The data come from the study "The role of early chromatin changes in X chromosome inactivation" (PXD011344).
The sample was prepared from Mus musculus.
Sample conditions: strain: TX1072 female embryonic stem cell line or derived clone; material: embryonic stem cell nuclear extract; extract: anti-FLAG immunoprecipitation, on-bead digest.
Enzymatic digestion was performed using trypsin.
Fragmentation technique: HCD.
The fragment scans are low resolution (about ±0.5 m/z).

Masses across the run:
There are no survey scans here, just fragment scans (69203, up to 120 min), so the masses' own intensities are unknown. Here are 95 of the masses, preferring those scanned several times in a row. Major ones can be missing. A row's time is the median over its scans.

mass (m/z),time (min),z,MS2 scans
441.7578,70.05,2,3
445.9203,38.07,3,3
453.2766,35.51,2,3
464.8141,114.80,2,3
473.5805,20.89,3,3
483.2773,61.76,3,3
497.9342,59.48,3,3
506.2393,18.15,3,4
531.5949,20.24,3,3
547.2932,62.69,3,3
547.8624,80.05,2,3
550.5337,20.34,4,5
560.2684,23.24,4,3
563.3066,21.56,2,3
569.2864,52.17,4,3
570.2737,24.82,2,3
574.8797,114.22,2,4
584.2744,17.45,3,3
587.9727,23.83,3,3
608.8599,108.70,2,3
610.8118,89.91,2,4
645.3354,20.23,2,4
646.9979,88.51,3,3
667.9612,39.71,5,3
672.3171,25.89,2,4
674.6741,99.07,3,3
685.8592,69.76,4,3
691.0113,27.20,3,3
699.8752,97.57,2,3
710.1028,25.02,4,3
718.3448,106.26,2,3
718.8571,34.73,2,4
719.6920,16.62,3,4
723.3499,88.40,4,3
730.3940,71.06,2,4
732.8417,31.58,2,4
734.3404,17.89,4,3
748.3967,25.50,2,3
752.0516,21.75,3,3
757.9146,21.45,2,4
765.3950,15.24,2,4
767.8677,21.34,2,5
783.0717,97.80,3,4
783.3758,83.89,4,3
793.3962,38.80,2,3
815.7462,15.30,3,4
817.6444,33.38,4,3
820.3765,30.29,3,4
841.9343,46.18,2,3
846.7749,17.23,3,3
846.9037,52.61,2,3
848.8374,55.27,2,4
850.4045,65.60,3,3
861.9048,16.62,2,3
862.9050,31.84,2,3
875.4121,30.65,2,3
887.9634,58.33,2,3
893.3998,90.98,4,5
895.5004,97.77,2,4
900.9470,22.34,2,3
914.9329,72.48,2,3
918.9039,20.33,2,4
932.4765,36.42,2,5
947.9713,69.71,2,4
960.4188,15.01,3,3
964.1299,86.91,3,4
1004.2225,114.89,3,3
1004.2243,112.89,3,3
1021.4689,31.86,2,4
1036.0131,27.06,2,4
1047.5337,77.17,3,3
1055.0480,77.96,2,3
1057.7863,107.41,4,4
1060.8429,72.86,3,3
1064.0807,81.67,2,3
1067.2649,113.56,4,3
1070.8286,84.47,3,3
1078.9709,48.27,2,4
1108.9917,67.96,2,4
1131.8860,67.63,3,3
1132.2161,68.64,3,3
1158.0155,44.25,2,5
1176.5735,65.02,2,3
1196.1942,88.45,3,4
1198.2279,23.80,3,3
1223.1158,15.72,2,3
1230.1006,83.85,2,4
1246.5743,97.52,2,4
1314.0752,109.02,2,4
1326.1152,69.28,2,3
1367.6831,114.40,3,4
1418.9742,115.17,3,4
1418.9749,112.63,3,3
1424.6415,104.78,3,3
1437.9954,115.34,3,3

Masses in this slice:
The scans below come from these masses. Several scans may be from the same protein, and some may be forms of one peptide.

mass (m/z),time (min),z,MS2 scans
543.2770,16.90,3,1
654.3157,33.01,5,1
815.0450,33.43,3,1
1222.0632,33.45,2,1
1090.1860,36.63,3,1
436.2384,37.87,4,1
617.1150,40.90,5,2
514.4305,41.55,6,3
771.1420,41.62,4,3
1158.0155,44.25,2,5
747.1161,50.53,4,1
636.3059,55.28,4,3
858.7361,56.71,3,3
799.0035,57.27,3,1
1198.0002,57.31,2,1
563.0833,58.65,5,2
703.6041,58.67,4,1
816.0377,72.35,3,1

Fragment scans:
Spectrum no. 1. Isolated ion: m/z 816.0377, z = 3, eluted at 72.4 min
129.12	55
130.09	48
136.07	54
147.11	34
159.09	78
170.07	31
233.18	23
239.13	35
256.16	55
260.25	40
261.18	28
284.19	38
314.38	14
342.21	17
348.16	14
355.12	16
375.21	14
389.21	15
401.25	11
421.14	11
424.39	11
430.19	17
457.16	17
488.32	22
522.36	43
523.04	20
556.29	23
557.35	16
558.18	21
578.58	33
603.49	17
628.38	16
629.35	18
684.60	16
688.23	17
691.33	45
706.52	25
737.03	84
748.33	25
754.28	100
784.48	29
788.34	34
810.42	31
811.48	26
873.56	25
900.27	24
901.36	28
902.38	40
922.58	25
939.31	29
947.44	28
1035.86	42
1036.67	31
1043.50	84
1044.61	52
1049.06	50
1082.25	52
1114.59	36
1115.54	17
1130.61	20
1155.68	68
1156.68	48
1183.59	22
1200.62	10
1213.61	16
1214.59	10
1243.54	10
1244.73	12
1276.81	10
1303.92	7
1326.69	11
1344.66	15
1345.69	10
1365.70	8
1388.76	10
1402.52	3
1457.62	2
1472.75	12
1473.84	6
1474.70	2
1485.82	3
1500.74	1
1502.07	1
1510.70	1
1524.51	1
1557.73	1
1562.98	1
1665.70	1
Best match: WPPEDDVC[Dioxidation]KTEAPEDVDLDLK
P(correct): 45%
Source protein: LIM domain and actin-binding protein 1 (Lima1, Q9ERG0), if the peptide is right
Fragment matches: y20³⁺ at 754.28, y13²⁺ at 737.03, y9 at 1043.50, immonium W at 159.09, y1-H2O at 129.12, a2 at 256.16, y9 isotope at 1044.61, y19²⁺ at 1082.25, y9²⁺ at 522.36, y2 at 260.25, b2 at 284.19, y10 at 1114.59, y1 at 147.11, p-H2O³⁺ at 810.42, b16²⁺ at 922.58, y4 at 488.32, y10²⁺ at 558.18, y20²⁺ at 1130.61, y10 isotope at 1115.54, y5 at 603.49, y12 at 1344.66, y3 at 375.21, y13 at 1472.75, y12-H2O at 1326.69, y11 at 1243.54, y12 isotope at 1345.69, y13 isotope at 1473.84, b13 at 1500.74

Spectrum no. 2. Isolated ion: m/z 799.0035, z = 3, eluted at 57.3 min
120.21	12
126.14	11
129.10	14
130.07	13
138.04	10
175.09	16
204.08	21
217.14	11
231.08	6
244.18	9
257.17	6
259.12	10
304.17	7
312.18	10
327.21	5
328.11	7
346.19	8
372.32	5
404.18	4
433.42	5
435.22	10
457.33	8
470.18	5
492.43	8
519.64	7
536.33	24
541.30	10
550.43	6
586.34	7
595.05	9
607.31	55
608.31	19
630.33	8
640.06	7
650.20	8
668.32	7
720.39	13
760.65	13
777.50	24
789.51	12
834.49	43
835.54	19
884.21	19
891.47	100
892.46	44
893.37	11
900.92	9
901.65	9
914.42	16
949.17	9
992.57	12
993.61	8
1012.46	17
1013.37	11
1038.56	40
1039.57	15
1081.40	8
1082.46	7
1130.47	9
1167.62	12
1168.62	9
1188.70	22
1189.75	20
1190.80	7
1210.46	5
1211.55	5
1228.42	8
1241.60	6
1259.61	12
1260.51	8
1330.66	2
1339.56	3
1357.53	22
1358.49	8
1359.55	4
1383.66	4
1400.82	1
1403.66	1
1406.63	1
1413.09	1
Best match: KGWS[Phospho]ESEQSEEFGGGIATMER
P(correct): 90%
Not ruled out: KGWSES[Phospho]EQSEEFGGGIATMER 5%
Source protein: LIM domain and actin-binding protein 1 (Lima1, Q9ERG0)
Fragment matches under the best match: y9 at 891.47, y5 at 607.31, y9 isotope at 892.46, y8 at 834.49, y10 at 1038.56, y7 at 777.50, y4 at 536.33, b11 at 1357.53, y5 isotope at 608.31, y8 isotope at 835.54, b8 or y18²⁺ at 1012.46, b8-H3PO4 at 914.42, y1 at 175.09, y10 isotope at 1039.57, y6 at 720.39, b15-H3PO4²⁺ at 789.51, immonium F at 120.21, y11 at 1167.62, b11-H3PO4 at 1259.61, y3 at 435.22, b10-H3PO4 at 1130.47, y11 isotope at 1168.62, b11-H3PO4 isotope at 1260.51, b11 isotope at 1358.49, b11-H3PO4²⁺ at 630.33, b10 at 1228.42, b5-H2O at 650.20, b9-H2O at 1081.40, b5 at 668.32, y2 at 304.17, b9²⁺ at 550.43, b10-H2O at 1210.46, b3 at 372.32, b10-H2O isotope at 1211.55, y13 at 1383.66, b11-H2O at 1339.56, b12-H3PO4 at 1406.63

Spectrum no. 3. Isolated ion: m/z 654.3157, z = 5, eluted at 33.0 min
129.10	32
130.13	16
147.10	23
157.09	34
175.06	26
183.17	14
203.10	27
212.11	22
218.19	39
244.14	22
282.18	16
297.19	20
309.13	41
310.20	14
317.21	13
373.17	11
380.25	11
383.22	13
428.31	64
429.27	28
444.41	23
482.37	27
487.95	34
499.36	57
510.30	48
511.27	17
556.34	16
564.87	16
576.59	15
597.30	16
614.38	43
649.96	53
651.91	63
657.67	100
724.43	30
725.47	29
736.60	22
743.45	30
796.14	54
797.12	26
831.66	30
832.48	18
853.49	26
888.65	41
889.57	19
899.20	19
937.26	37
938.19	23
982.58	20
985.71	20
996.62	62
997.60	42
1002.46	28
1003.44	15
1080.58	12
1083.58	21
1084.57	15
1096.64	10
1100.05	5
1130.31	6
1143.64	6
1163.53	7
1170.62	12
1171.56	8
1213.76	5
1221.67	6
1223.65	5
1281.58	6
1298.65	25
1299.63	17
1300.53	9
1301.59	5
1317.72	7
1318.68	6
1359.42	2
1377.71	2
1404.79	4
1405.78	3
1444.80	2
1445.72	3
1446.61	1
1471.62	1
Best match: SDNEETLGRPAQPPNAGESPHSPGVEDAPIAK
P(correct): 99%
Source protein: LIM domain and actin-binding protein 1 (Lima1, Q9ERG0)
Fragment matches: y20³⁺ at 657.67, y4 at 428.31, y10 at 996.62, y5 at 499.36, y16²⁺ at 796.14, b12²⁺ at 649.96, y6 at 614.38, y10 isotope at 997.60, y18²⁺ at 888.65, y2 at 218.19, y19²⁺ at 937.26, y1-H2O at 129.10, y17²⁺ at 831.66, y7 at 743.45, b9 at 1002.46, b2 at 203.10, y5-NH3 at 482.37, a2 at 175.06, b12 at 1298.65, y1 at 147.10, y11 at 1083.58, y20²⁺ at 985.71, b12 isotope at 1299.63, y6-NH3 at 597.30, b9 isotope at 1003.44, y11 isotope at 1084.57, b3 at 317.21, b11 at 1170.62, b11 isotope at 1171.56, y13 at 1317.72, b12-NH3 at 1281.58, b24²⁺ at 1213.76, y14 at 1404.79, y14 isotope at 1405.78, b13-H2O at 1377.71

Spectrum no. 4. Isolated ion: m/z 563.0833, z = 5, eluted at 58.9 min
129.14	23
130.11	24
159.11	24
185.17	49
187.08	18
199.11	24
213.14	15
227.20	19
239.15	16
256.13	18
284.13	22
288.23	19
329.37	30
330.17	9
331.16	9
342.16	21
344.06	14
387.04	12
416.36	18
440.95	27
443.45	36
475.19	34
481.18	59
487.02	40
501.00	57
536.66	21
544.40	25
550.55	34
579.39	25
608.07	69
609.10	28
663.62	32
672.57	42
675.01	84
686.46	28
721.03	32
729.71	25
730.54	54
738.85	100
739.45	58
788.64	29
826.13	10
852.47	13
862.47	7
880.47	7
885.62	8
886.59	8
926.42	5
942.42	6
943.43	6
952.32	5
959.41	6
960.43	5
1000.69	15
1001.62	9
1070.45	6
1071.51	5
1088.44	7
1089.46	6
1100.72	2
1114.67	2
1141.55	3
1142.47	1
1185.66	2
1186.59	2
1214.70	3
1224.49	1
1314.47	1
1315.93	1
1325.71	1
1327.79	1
Best match: WPPEDDVCKTEAPEDVDLDLKKLR
P(correct): 99%
Source protein: LIM domain and actin-binding protein 1 (Lima1, Q9ERG0)
Fragment matches: y10²⁺ at 608.07, y12³⁺ at 481.18, y8²⁺ at 501.00, y11²⁺ at 672.57, y7²⁺ at 443.45, y9²⁺ at 550.55, y12²⁺ at 721.03, y5²⁺ at 329.37, b12²⁺ at 686.46, y4 at 544.40, immonium W at 159.11, b2 at 284.13, y2 at 288.23, y3 at 416.36, a2 at 256.13, y8 at 1000.69, y6²⁺ at 387.04, y8 isotope at 1001.62, y7 at 885.62, y15-H2O²⁺ at 862.47, b9 at 1070.45, b8 at 942.42, y16-H2O²⁺ at 926.42, b9 isotope at 1071.51, y10 at 1214.70

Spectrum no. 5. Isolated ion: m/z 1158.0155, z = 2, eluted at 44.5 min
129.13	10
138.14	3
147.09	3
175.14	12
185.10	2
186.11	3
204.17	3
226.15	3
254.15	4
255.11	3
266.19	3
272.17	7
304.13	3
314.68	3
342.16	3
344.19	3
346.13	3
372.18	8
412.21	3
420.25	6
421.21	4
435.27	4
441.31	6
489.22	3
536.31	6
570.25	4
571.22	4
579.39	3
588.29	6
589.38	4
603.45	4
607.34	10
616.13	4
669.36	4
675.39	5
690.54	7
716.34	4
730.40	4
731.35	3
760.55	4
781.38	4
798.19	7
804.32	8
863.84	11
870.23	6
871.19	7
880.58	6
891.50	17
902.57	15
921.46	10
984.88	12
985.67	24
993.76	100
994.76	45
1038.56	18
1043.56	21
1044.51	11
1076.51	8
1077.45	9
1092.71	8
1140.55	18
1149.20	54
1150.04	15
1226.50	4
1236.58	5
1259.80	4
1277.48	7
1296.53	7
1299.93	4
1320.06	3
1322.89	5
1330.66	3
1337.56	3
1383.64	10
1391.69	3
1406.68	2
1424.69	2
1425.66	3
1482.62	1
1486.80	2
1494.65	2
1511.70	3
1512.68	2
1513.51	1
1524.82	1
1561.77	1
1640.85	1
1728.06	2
Relative to scan 2, this peptide measures about 79.97 Da lighter. Recurring here: scan 2's y1, y2, y3, y4, y5, y9, y10 and y13. Moved by the same mass: scan 2's b5 to 588.29, b11 to 1277.48.
Best match: KGWSESEQSEEFGGGIATMER
P(correct): 99%
Source protein: LIM domain and actin-binding protein 1 (Lima1, Q9ERG0)
Fragment matches: p-H2O²⁺ at 1149.20, y10 at 1038.56, y9 at 891.50, y1 at 175.14, y13 at 1383.64, y5 at 607.34, b7 at 804.32, b3 at 372.18, y12 at 1296.53, b11 at 1277.48, b5 at 588.29, y4 at 536.31, b4-H2O at 441.31, b6 at 675.39, b5-NH3 at 571.22, b5-H2O at 570.25, y3 at 435.27, b2 at 186.11, y14 at 1511.70, y2 at 304.13, a3 at 344.19, b12 at 1424.69, b12-H2O at 1406.68, y14 isotope at 1512.68, y14-NH3 at 1494.65

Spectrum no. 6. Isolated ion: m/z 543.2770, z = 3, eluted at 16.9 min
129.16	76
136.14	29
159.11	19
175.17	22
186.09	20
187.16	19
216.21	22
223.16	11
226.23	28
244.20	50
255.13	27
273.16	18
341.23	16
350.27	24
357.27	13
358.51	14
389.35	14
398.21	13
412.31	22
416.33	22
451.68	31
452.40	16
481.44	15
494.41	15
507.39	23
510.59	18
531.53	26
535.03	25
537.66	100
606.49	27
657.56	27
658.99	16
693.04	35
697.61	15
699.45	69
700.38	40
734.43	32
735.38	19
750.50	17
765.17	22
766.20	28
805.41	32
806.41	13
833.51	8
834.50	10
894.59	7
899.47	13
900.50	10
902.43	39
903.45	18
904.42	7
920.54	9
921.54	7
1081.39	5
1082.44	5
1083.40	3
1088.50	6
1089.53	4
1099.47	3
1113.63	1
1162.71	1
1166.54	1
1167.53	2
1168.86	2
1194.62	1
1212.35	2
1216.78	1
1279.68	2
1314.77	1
Best match: VSKPKWPPEDDVCK
P(correct): 99%
Source protein: LIM domain and actin-binding protein 1 (Lima1, Q9ERG0)
Fragment matches: p-H2O³⁺ at 537.66, y1-H2O at 129.16, y8 at 902.43, y7 at 805.41, y8²⁺ at 451.68, y11²⁺ at 657.56, y13²⁺ at 765.17, b4 or b7²⁺ at 412.31, y3²⁺ at 175.17, immonium W at 159.11, y8 isotope at 903.45, y13³⁺ at 510.59, y12³⁺ at 481.44, y7 isotope at 806.41, b8 at 920.54, y9 at 1088.50, y9 isotope at 1089.53, b11 at 1279.68

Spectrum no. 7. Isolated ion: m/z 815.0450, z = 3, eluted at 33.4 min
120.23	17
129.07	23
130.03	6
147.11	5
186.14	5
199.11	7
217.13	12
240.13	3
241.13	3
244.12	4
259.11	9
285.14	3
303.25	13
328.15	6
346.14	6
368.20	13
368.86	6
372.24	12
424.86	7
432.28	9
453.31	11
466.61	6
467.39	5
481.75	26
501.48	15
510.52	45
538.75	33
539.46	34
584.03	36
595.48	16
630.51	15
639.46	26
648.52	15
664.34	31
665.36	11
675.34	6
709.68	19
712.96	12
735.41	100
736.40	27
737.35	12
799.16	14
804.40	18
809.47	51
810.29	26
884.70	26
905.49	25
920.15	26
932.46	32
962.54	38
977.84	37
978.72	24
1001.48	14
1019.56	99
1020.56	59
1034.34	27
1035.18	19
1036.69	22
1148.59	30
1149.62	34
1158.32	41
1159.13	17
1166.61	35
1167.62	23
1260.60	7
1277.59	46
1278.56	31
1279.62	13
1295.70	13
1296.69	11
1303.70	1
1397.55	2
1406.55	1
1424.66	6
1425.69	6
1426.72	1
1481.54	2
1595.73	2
Relative to scan 5, this peptide measures about 128.10 Da heavier. Recurring here: scan 5's b2, b3, b6, b7 and b11. Shifted by that mass: scan 5's y1 to 303.25 (y2 here), y2 to 432.28 (y3 here), y4 to 664.34 (y5 here), y5 to 735.41 (y6 here), y9 to 1019.56 (y10 here).
Best match: KGWSESEQSEEFGGGIATMERK
P(correct): 99%
Source protein: LIM domain and actin-binding protein 1 (Lima1, Q9ERG0)
Fragment matches: y6 at 735.41, y10 at 1019.56, y10 isotope at 1020.56, p-H2O³⁺ at 809.47, b11 at 1277.59, b9²⁺ or y10²⁺ at 510.52, y21²⁺ at 1158.32, y9 at 962.54, y11²⁺ at 584.03, y11 at 1166.61, b8 at 932.46, y5 at 664.34, b11 isotope at 1278.56, b10 or y11-H2O at 1148.59, y6 isotope at 736.40, y9²⁺ at 481.75, b11²⁺ or y12-H2O²⁺ at 639.46, y8 at 905.49, y1-H2O at 129.07, y11 isotope at 1167.62, y19²⁺ at 1036.69, b7 at 804.40, immonium F at 120.23, y12²⁺ at 648.52, b11-H2O²⁺ at 630.51, b9-H2O at 1001.48, y12 at 1295.70, y2 at 303.25, y6²⁺ at 368.20, b12²⁺ or y13²⁺ at 712.96, b3 at 372.24, y12 isotope at 1296.69, y5 isotope at 665.36, y8²⁺ at 453.31, y3 at 432.28, y7²⁺ at 424.86, b11-NH3 at 1260.60, b6 at 675.34, b8²⁺ at 466.61, b2 at 186.14, y1 at 147.11, y2-H2O at 285.14, b13 at 1481.54, b15 at 1595.73

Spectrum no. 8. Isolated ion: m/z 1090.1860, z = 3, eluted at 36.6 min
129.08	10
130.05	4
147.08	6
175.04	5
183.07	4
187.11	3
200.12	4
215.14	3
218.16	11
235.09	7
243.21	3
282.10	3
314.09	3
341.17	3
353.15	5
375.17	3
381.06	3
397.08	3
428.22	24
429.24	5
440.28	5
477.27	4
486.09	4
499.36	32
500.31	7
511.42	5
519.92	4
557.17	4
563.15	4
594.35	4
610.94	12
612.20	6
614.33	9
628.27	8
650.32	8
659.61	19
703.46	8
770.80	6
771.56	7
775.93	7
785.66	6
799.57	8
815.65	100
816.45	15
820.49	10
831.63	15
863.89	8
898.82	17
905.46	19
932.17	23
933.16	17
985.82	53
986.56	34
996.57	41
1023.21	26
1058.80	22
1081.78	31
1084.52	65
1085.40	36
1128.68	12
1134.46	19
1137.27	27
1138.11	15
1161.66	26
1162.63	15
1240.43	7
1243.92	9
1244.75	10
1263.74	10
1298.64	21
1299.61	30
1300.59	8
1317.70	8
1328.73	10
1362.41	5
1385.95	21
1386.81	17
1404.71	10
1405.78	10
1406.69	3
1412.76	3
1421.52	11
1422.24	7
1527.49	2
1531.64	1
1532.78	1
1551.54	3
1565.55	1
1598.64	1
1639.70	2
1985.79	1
Best match: SDNEETLGRPAQ[Deamidated]PPNAGESPHSPGVEDAPIAK
P(correct): 50%
Not ruled out: SDNEETLGRPAQPPN[Deamidated]AGESPHSPGVEDAPIAK 30%
Source protein: LIM domain and actin-binding protein 1 (Lima1, Q9ERG0), if the peptide is right
Fragment matches under the best match: p-H2O³⁺ at 1084.52, y20²⁺ at 985.82, y10 at 996.57, y5 at 499.36, b12 at 1299.61, b22²⁺ at 1137.27, y30³⁺ at 1023.21, y4 at 428.22, b27²⁺ at 1385.95, y23²⁺ at 1134.46, y13²⁺ at 659.61, y27³⁺ at 898.82, y17²⁺ at 831.63, y12²⁺ at 610.94, b28²⁺ at 1421.52, y2 at 218.16, y1-H2O at 129.08, y14 isotope at 1405.78, y14 at 1404.71, b25²⁺ at 1263.74, y6 at 614.33, y13 at 1317.70, b12 isotope at 1300.59, y5 isotope at 500.31, y1 at 147.08, a2 at 175.04, y2-H2O at 200.12, b5-H2O at 557.17

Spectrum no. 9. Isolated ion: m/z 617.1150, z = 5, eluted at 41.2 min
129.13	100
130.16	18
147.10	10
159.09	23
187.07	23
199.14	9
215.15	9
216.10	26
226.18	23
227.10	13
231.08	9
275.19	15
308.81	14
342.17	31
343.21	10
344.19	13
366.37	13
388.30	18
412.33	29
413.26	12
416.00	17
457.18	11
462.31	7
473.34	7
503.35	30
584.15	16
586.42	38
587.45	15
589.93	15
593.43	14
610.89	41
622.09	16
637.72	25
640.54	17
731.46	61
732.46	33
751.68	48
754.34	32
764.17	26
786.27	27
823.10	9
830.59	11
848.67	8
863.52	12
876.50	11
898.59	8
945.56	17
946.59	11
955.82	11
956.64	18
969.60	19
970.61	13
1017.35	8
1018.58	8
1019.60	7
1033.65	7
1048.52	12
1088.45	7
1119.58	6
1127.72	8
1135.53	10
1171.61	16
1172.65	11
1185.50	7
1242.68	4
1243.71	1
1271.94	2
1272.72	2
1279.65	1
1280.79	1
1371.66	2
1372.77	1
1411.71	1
Best match: VSKPKWPPEDDVCKTEAPEDVDLDLKK
P(correct): 99%
Source protein: LIM domain and actin-binding protein 1 (Lima1, Q9ERG0)
Fragment matches: y1-H2O at 129.13, y6 at 731.46, b20³⁺ at 751.68, y10²⁺ at 586.42, y6 isotope at 732.46, y4 at 503.35, b4 at 412.33, y21³⁺ at 786.27, b17³⁺ at 637.72, b2 at 187.07, immonium W at 159.09, y3 at 388.30, y8 at 945.56, b11²⁺ at 640.54, y7²⁺ at 416.00, y11²⁺ at 622.09, y10 at 1171.61, y2 at 275.19, y5²⁺ at 308.81, y6²⁺ at 366.37, y8 isotope at 946.59, y10 isotope at 1172.65, y7 at 830.59, y1 at 147.10, y18²⁺ at 1017.35, y8²⁺ at 473.34, y11 at 1242.68, y12 at 1371.66, b11 at 1279.65, y11 isotope at 1243.71, y12 isotope at 1372.77, b11 isotope at 1280.79

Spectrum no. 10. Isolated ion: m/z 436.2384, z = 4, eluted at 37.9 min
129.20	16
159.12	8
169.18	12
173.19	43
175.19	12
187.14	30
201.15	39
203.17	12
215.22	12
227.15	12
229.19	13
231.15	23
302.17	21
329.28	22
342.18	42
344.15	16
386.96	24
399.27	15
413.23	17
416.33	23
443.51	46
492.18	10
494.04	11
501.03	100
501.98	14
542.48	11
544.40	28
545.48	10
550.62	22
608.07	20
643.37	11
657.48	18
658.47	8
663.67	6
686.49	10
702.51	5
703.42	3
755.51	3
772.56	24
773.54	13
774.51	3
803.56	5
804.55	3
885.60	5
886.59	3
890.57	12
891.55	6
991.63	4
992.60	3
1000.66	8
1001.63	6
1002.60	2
Against scan 4, the neutral mass is about 1069.46 Da lighter. The peaks in common include that scan's y5²⁺, y6²⁺, y7, y7²⁺, y8, y8²⁺, y9²⁺ and y10²⁺.
Best match: TEAPEDVDLDLKKLR
P(correct): 99%
Source protein: LIM domain and actin-binding protein 1 (Lima1, Q9ERG0)
Fragment matches: y8²⁺ at 501.03, y7²⁺ at 443.51, y4 at 544.40, y6²⁺ at 386.96, y6 at 772.56, y3 at 416.33, b2 at 231.15, y9²⁺ at 550.62, y5²⁺ at 329.28, b3 at 302.17, y10²⁺ at 608.07, y5 at 657.48, b4 or y3-NH3 at 399.27, y6 isotope at 773.54, a2 at 203.17, y1 at 175.19, b6 at 643.37, y4 isotope at 545.48, y5 isotope at 658.47, y8 at 1000.66, y8 isotope at 1001.63, y7 at 885.60, y7 isotope at 886.59, y6-NH3 at 755.51

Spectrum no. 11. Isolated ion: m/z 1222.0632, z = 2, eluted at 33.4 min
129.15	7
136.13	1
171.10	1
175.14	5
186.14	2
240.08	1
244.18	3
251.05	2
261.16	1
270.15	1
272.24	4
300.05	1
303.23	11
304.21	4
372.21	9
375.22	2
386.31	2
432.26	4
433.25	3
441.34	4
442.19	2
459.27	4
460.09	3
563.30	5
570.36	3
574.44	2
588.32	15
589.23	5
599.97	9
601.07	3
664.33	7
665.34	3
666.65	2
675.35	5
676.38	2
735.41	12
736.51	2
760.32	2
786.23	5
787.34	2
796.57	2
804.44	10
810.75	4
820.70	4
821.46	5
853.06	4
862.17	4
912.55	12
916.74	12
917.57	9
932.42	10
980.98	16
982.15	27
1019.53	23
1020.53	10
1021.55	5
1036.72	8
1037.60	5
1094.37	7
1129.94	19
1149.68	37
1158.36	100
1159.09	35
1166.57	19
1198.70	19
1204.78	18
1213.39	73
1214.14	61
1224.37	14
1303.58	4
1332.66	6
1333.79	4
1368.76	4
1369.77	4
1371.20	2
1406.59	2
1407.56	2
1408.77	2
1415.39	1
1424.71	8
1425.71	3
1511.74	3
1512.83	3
Same neutral mass as scan 7, in a different charge state and at about the same time. Recurring here: scan 7's b8, y2, y3, y5, y6, y11, y19²⁺ and y21²⁺.
Best match: KGWSESEQSEEFGGGIATMERK
P(correct): 99%
Source protein: LIM domain and actin-binding protein 1 (Lima1, Q9ERG0)
Fragment matches: y21²⁺ at 1158.36, p-H2O²⁺ at 1213.39, y10 or b9 at 1019.53, y11 at 1166.57, y20²⁺ at 1129.94, b5 at 588.32, y6 at 735.41, y2 at 303.23, b8 at 932.42, b7 at 804.44, b3 at 372.21, y13 at 1424.71, y19²⁺ at 1036.72, y5 at 664.33, y1-H2O at 129.15, b7-H2O at 786.23, y4 at 563.30, b5 isotope at 589.23, b6 at 675.35, y3 at 432.26, b4 at 459.27, b4-H2O at 441.34, y14 at 1511.74, y14 isotope at 1512.83, b5-H2O at 570.36, y13 isotope at 1425.71, y5 isotope at 665.34, y6 isotope at 736.51, b6 isotope at 676.38, b12-H2O at 1406.59, b2 at 186.14

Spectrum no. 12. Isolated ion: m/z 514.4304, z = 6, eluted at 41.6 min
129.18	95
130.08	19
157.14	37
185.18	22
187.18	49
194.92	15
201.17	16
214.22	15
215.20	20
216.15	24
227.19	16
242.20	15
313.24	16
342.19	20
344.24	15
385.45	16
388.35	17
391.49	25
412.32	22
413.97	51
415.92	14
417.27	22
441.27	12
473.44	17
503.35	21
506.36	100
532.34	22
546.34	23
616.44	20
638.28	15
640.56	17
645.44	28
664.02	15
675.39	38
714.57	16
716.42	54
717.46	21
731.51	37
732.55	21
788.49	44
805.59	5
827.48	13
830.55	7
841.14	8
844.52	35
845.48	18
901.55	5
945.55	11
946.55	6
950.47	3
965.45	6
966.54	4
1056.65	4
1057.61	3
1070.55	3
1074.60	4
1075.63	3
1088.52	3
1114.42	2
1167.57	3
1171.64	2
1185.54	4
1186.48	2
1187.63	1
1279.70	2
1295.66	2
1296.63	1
Same neutral mass as scan 9, in a different charge state and at about the same time. The peaks in common include scan 9's y3, y4, y6, y7, y7²⁺, y8, y8²⁺ and y10.
Best match: VSKPKWPPEDDVCKTEAPEDVDLDLKK
P(correct): 90%
Source protein: LIM domain and actin-binding protein 1 (Lima1, Q9ERG0)
Fragment matches: y1-H2O at 129.18, b2 at 187.18, y6 at 731.51, b4 at 412.32, y4 at 503.35, y6 isotope at 732.55, y5 at 616.44, y8²⁺ at 473.44, b11²⁺ at 640.56, y3 at 388.35, y3²⁺ at 194.92, y7²⁺ at 415.92, y8 at 945.55, y7 at 830.55, y8 isotope at 946.55, y9 at 1074.60, y9-H2O at 1056.65, y17-H2O²⁺ at 950.47, y9 isotope at 1075.63, y10 at 1171.64, b11 at 1279.70

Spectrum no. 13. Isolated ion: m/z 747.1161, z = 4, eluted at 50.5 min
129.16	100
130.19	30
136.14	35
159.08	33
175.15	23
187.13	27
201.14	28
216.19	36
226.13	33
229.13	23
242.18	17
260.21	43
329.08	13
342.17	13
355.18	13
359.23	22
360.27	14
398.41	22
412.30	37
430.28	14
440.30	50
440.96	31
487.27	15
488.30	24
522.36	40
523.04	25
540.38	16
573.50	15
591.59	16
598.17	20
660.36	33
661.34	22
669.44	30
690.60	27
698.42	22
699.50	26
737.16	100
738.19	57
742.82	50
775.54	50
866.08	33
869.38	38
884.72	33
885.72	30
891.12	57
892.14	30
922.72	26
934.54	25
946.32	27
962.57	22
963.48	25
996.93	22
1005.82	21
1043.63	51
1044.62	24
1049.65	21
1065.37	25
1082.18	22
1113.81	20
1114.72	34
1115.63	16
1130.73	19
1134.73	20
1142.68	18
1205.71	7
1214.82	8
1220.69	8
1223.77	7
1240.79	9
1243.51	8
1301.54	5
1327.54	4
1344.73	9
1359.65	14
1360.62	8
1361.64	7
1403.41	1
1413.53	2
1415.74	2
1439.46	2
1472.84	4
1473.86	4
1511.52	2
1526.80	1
Best match: VSKPKWPPEDDVC[Dioxidation]KTEAPEDVDLDLK
P(correct): 85%
Source protein: LIM domain and actin-binding protein 1 (Lima1, Q9ERG0)
Fragment matches: y1-H2O at 129.16, y13²⁺ at 737.16, y23³⁺ at 891.12, y9 at 1043.63, p-H2O⁴⁺ at 742.82, y2 at 260.21, y9²⁺ or b5-H2O at 522.36, b4 at 412.30, y10 at 1114.72, immonium W at 159.08, y8 at 946.32, b2 at 187.13, y4 at 488.30, y9 isotope at 1044.62, y19²⁺ at 1082.18, a6 at 698.42, b9 at 1049.65, y20²⁺ at 1130.73, b20²⁺ at 1142.68, y2-H2O at 242.18, y10 isotope at 1115.63, b5 at 540.38, b22-H2O²⁺ at 1240.79, y12 at 1344.73, y21-H2O²⁺ at 1214.82, y11 at 1243.51, y21²⁺ at 1223.77, y13 at 1472.84, y13 isotope at 1473.86

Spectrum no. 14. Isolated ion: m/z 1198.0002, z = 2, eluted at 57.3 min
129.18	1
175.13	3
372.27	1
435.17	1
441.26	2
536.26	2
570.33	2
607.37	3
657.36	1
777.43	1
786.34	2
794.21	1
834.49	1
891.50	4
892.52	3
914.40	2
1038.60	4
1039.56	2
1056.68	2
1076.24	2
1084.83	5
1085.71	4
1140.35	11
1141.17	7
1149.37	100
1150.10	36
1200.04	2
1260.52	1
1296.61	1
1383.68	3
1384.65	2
Same neutral mass as scan 2, in a different charge state and at about the same time. Shared peaks include that scan's y1, y4, y5, y7, y8, y9, y10 and y13.
Best match: KGWS[Phospho]ESEQSEEFGGGIATMER
P(correct): 50%
Not ruled out: KGWSES[Phospho]EQSEEFGGGIATMER 45%
Source protein: LIM domain and actin-binding protein 1 (Lima1, Q9ERG0)
Fragment matches under the best match: p-H3PO4²⁺ at 1149.37, y20-H3PO4²⁺ at 1084.83, y10 at 1038.60, y9 at 891.50, y5 at 607.37, y1 at 175.13, y9 isotope at 892.52, y13 at 1383.68, y10 isotope at 1039.56, b5-H3PO4 at 570.33, b4-H3PO4 at 441.26, y4 at 536.26, b7-H3PO4 at 786.34, y13 isotope at 1384.65, b8-H3PO4 at 914.40, y7 at 777.43, y8 at 834.49, b3 at 372.27, b6-H3PO4 at 657.36

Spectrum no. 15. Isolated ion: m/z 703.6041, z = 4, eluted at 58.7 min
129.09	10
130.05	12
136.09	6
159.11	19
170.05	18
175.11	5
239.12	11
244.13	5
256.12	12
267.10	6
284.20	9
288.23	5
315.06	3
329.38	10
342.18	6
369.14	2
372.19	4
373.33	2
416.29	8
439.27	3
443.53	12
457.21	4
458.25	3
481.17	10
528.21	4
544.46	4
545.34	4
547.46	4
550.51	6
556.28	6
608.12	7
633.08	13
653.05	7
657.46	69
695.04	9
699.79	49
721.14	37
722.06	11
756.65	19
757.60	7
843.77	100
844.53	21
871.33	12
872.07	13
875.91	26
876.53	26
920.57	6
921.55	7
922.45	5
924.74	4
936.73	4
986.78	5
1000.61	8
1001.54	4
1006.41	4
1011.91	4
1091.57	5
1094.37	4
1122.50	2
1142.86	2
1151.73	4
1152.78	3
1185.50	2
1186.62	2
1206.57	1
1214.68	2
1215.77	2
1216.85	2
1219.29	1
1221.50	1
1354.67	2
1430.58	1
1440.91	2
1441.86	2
Same neutral mass as scan 4, at another charge and at about the same time. Recurring here: that scan's y4, y5²⁺, y7²⁺, y8, y9²⁺, y10, y12²⁺ and y12³⁺.
Best match: WPPEDDVCKTEAPEDVDLDLKKLR
P(correct): 99%
Source protein: LIM domain and actin-binding protein 1 (Lima1, Q9ERG0)
Fragment matches: y22³⁺ at 843.77, y5 at 657.46, y12²⁺ at 721.14, y23³⁺ at 875.91, y13²⁺ at 756.65, immonium W at 159.11, a2 at 256.12, y7²⁺ at 443.53, y15²⁺ at 871.33, y5²⁺ at 329.38, y12³⁺ at 481.17, b2 at 284.20, y3 at 416.29, y8 at 1000.61, y9²⁺ at 550.51, y1 at 175.11, y2 at 288.23, y20²⁺ at 1151.73, y8 isotope at 1001.54, y4 at 544.46, y19²⁺ at 1094.37, y10 at 1214.68, y12 at 1440.91, y12 isotope at 1441.86

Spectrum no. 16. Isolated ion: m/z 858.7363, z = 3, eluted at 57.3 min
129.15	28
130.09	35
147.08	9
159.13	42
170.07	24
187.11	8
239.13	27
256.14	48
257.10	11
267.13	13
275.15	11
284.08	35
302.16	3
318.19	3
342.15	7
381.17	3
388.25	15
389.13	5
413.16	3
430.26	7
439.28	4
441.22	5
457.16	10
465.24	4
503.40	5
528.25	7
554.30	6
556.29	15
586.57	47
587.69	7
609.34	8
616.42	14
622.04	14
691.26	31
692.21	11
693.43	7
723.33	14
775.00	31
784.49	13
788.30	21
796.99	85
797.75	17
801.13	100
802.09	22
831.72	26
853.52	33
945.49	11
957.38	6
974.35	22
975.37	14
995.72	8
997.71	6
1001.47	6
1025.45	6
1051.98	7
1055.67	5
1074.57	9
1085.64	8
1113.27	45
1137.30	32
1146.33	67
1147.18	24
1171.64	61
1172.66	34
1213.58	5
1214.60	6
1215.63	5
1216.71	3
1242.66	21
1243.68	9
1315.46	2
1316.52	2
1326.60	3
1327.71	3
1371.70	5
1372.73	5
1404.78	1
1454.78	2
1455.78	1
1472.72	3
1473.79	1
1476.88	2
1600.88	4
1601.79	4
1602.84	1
Against scan 9, the neutral mass is about 507.35 Da lighter. Shared peaks include scan 9's y3, y4, y8, y10, y10²⁺, y11, y11²⁺ and y12.
Best match: WPPEDDVC[Dioxidation]KTEAPEDVDLDLKK
P(correct): 85%
Source protein: LIM domain and actin-binding protein 1 (Lima1, Q9ERG0)
Fragment matches: y14²⁺ at 801.13, y21³⁺ at 796.99, y20²⁺ at 1146.33, y10 at 1171.64, a2 at 256.14, y10²⁺ at 586.57, immonium W at 159.13, b2 at 284.08, y1-NH3 at 130.09, y10 isotope at 1172.66, y1-H2O at 129.15, b8 at 974.35, y11 at 1242.66, y3 at 388.25, y11²⁺ at 622.04, b8 isotope at 975.37, y5 at 616.42, y8 at 945.49, y2 at 275.15, y11 isotope at 1243.68, y9 at 1074.57, y1 at 147.08, b21²⁺ at 1214.60, y3 isotope at 389.13, y4 at 503.40, y12 isotope at 1372.73, y12 at 1371.70, y14 at 1600.88, y14 isotope at 1601.79, b3 at 381.17, y13 at 1472.72, y13-H2O at 1454.78, y13 isotope at 1473.79, y13-H2O isotope at 1455.78

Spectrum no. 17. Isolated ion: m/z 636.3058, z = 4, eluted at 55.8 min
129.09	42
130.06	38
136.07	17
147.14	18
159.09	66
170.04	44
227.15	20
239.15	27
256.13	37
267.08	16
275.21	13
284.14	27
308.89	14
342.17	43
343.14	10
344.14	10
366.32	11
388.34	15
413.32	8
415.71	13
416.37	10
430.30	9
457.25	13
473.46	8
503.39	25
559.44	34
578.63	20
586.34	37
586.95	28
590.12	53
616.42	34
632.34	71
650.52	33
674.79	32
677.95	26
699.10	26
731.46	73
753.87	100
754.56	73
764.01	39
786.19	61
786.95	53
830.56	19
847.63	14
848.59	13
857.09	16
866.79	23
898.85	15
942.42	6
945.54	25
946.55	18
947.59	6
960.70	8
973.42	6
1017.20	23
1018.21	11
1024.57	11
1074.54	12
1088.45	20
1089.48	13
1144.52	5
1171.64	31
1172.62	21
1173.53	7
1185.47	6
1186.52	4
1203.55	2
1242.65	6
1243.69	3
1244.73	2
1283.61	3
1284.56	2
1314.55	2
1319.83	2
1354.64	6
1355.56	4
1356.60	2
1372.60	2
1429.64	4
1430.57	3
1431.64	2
Against scan 16, the neutral mass is about 31.99 Da lighter. Shared peaks include that scan's y2, y3, y4, y5, y8, y9, y10 and y11. Shifted by that mass, divided by the ion's charge: that scan's b8 to 942.42, y21³⁺ to 786.19.
Best match: WPPEDDVCKTEAPEDVDLDLKK
P(correct): 99%
Source protein: LIM domain and actin-binding protein 1 (Lima1, Q9ERG0)
Fragment matches: y20³⁺ at 753.87, y6 at 731.46, immonium W at 159.09, y21³⁺ at 786.19, y1-H2O at 129.09, a2 at 256.13, b10²⁺ or y10²⁺ at 586.34, y5 at 616.42, b11²⁺ at 650.52, y10 at 1171.64, b2 at 284.14, y4 at 503.39, y8 at 945.54, y18²⁺ at 1017.20, y10 isotope at 1172.62, y7 at 830.56, y8 isotope at 946.55, y1 at 147.14, b15²⁺ at 857.09, y3 at 388.34, y5²⁺ at 308.89, y2 at 275.21, y9 at 1074.54, y6²⁺ at 366.32, y8²⁺ at 473.46, y11 at 1242.65, b8 at 942.42, b11-NH3 at 1283.61, y11 isotope at 1243.69, b11-NH3 isotope at 1284.56

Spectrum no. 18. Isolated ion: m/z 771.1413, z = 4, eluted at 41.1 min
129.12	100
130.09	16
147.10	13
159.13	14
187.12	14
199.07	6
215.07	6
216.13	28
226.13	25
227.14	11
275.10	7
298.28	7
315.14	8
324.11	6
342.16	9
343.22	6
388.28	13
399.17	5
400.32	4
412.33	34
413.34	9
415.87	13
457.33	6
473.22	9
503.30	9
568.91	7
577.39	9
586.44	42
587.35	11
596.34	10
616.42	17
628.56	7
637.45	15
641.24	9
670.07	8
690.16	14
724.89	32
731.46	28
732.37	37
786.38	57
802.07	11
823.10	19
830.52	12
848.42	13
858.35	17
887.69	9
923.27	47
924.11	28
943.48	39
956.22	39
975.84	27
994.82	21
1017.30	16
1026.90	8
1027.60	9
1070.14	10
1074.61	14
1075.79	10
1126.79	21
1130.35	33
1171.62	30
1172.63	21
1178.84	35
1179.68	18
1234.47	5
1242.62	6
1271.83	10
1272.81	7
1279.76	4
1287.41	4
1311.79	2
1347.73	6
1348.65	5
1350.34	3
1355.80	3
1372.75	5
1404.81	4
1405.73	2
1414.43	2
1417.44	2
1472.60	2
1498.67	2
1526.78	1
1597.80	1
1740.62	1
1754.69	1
The same neutral mass as scan 9, in a different charge state and at about the same time. Shared peaks include that scan's y7, y7²⁺, y8²⁺, y10, y10²⁺, y11, y18²⁺ and y21³⁺.
Best match: VSKPKWPPEDDVCKTEAPEDVDLDLKK
P(correct): 99%
Source protein: LIM domain and actin-binding protein 1 (Lima1, Q9ERG0)
Fragment matches: y1-H2O at 129.12, y21³⁺ at 786.38, y24³⁺ at 923.27, y10²⁺ at 586.44, b17²⁺ at 956.22, b13-H2O²⁺ at 732.37, y21²⁺ at 1178.84, b4 or b7²⁺ at 412.33, y20²⁺ at 1130.35, y10 at 1171.62, y6 at 731.46, b20²⁺ at 1126.79, y26³⁺ at 994.82, y10 isotope at 1172.63, b22³⁺ at 823.10, y5 at 616.42, y18²⁺ at 1017.30, immonium W at 159.13, b2 at 187.12, y9 at 1074.61, b12²⁺ at 690.16, y1 at 147.10, y22³⁺ at 848.42, y3 at 388.28, y7²⁺ at 415.87, y7 at 830.52, y9 isotope at 1075.79, y22²⁺ at 1271.83, y4 at 503.30, y8²⁺ at 473.22, b3 at 315.14, b18³⁺ at 670.07, y15³⁺ at 568.91, y2 at 275.10, b3-NH3 at 298.28, y11 at 1242.62, b24²⁺ at 1347.73, b11 at 1279.76

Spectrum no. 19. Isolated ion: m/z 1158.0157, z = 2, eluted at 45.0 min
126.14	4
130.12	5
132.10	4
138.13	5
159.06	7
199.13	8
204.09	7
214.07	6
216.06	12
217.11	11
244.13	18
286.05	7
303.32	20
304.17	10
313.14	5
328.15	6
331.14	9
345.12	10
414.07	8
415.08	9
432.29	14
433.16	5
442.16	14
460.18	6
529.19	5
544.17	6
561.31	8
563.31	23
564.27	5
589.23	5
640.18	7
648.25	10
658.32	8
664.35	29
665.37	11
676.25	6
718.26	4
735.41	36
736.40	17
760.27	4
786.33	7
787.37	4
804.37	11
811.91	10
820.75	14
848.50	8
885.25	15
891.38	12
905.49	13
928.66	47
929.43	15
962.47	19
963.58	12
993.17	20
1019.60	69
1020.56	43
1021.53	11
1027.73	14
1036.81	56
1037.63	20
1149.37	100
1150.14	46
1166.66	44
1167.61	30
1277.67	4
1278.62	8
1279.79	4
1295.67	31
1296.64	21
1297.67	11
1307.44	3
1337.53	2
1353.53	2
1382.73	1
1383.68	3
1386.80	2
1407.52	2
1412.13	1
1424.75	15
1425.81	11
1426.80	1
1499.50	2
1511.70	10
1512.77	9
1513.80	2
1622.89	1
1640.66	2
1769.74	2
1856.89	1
Against scan 11, this peptide measures about 128.10 Da lighter. The peaks in common include that scan's y3, y4, y5, y6, y11, y13, y14 and y19²⁺. Shifted by that mass: scan 11's b3 to 244.13 (b2 here), b4 to 331.14 (b3 here), b5 to 460.18 (b4 here), b7 to 676.25 (b6 here), b8 to 804.37 (b7 here).
Best match: GWSESEQSEEFGGGIATMERK
P(correct): 99%
Source protein: LIM domain and actin-binding protein 1 (Lima1, Q9ERG0)
Fragment matches: y10 at 1019.60, y19²⁺ at 1036.81, y17²⁺ at 928.66, y11 at 1166.66, y10 isotope at 1020.56, y6 at 735.41, y12 at 1295.67, y11 isotope at 1167.61, y5 at 664.35, y4 at 563.31, y12 isotope at 1296.64, y2 at 303.32, y18²⁺ at 993.17, y9 at 962.47, b2 at 244.13, y6 isotope at 736.40, y13 at 1424.75, y16²⁺ at 885.25, y19-H2O²⁺ at 1027.73, y15²⁺ at 820.75, y3 at 432.29, b4-H2O at 442.16, y8 at 905.49, y9 isotope at 963.58, b8 at 891.38, a2 at 216.06, y5 isotope at 665.37, y13 isotope at 1425.81, b7 at 804.37, y14 at 1511.70, a6 at 648.25, b3 at 331.14, y14 isotope at 1512.77, b6-H2O at 658.32, y7 at 848.50, y12-NH3 or b11-H2O at 1278.62, immonium W at 159.06, b7-H2O at 786.33, b6 at 676.25, b4 at 460.18, b3-H2O at 313.14, y3 isotope at 433.16, b5-H2O at 529.19, y1-NH3 at 130.12, y4 isotope at 564.27, y12-H2O at 1277.67, b12 at 1353.53

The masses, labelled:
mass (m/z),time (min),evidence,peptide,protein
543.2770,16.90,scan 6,VSKPKWPPEDDVCK,Lima1
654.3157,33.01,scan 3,SDNEETLGRPAQPPNAGESPHSPGVEDAPIAK,Lima1
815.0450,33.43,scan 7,KGWSESEQSEEFGGGIATMERK,Lima1
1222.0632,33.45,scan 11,KGWSESEQSEEFGGGIATMERK,Lima1
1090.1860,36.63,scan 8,SDNEETLGRPAQ[Deamidated]PPNAGESPHSPGVEDAPIAK (only a guess),"Lima1, if the peptide is right"
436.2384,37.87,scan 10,TEAPEDVDLDLKKLR,Lima1
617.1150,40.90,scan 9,VSKPKWPPEDDVCKTEAPEDVDLDLKK,Lima1
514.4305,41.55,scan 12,VSKPKWPPEDDVCKTEAPEDVDLDLKK,Lima1
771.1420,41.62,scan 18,VSKPKWPPEDDVCKTEAPEDVDLDLKK,Lima1
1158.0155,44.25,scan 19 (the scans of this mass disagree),GWSESEQSEEFGGGIATMERK,Lima1
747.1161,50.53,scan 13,VSKPKWPPEDDVC[Dioxidation]KTEAPEDVDLDLK,Lima1
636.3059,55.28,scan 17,WPPEDDVCKTEAPEDVDLDLKK,Lima1
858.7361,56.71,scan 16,WPPEDDVC[Dioxidation]KTEAPEDVDLDLKK,Lima1
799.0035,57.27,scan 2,KGWS[Phospho]ESEQSEEFGGGIATMER (site uncertain),Lima1
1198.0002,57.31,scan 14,KGWS[Phospho]ESEQSEEFGGGIATMER (site uncertain),Lima1
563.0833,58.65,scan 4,WPPEDDVCKTEAPEDVDLDLKKLR,Lima1
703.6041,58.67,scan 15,WPPEDDVCKTEAPEDVDLDLKKLR,Lima1
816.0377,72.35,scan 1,WPPEDDVC[Dioxidation]KTEAPEDVDLDLK (only a guess),"Lima1, if the peptide is right"

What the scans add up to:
- Scans 2, 3, 4, 5, 6, 7, 9, 10, 11, 12, 13, 14, 15, 16, 17, 18 and 19: 10 peptides of LIM domain and actin-binding protein 1 (Lima1, Q9ERG0). These scans cover residues 467-498, 549-577 and 612-633 of its 753 residues. Scans 1 and 8 may belong here too.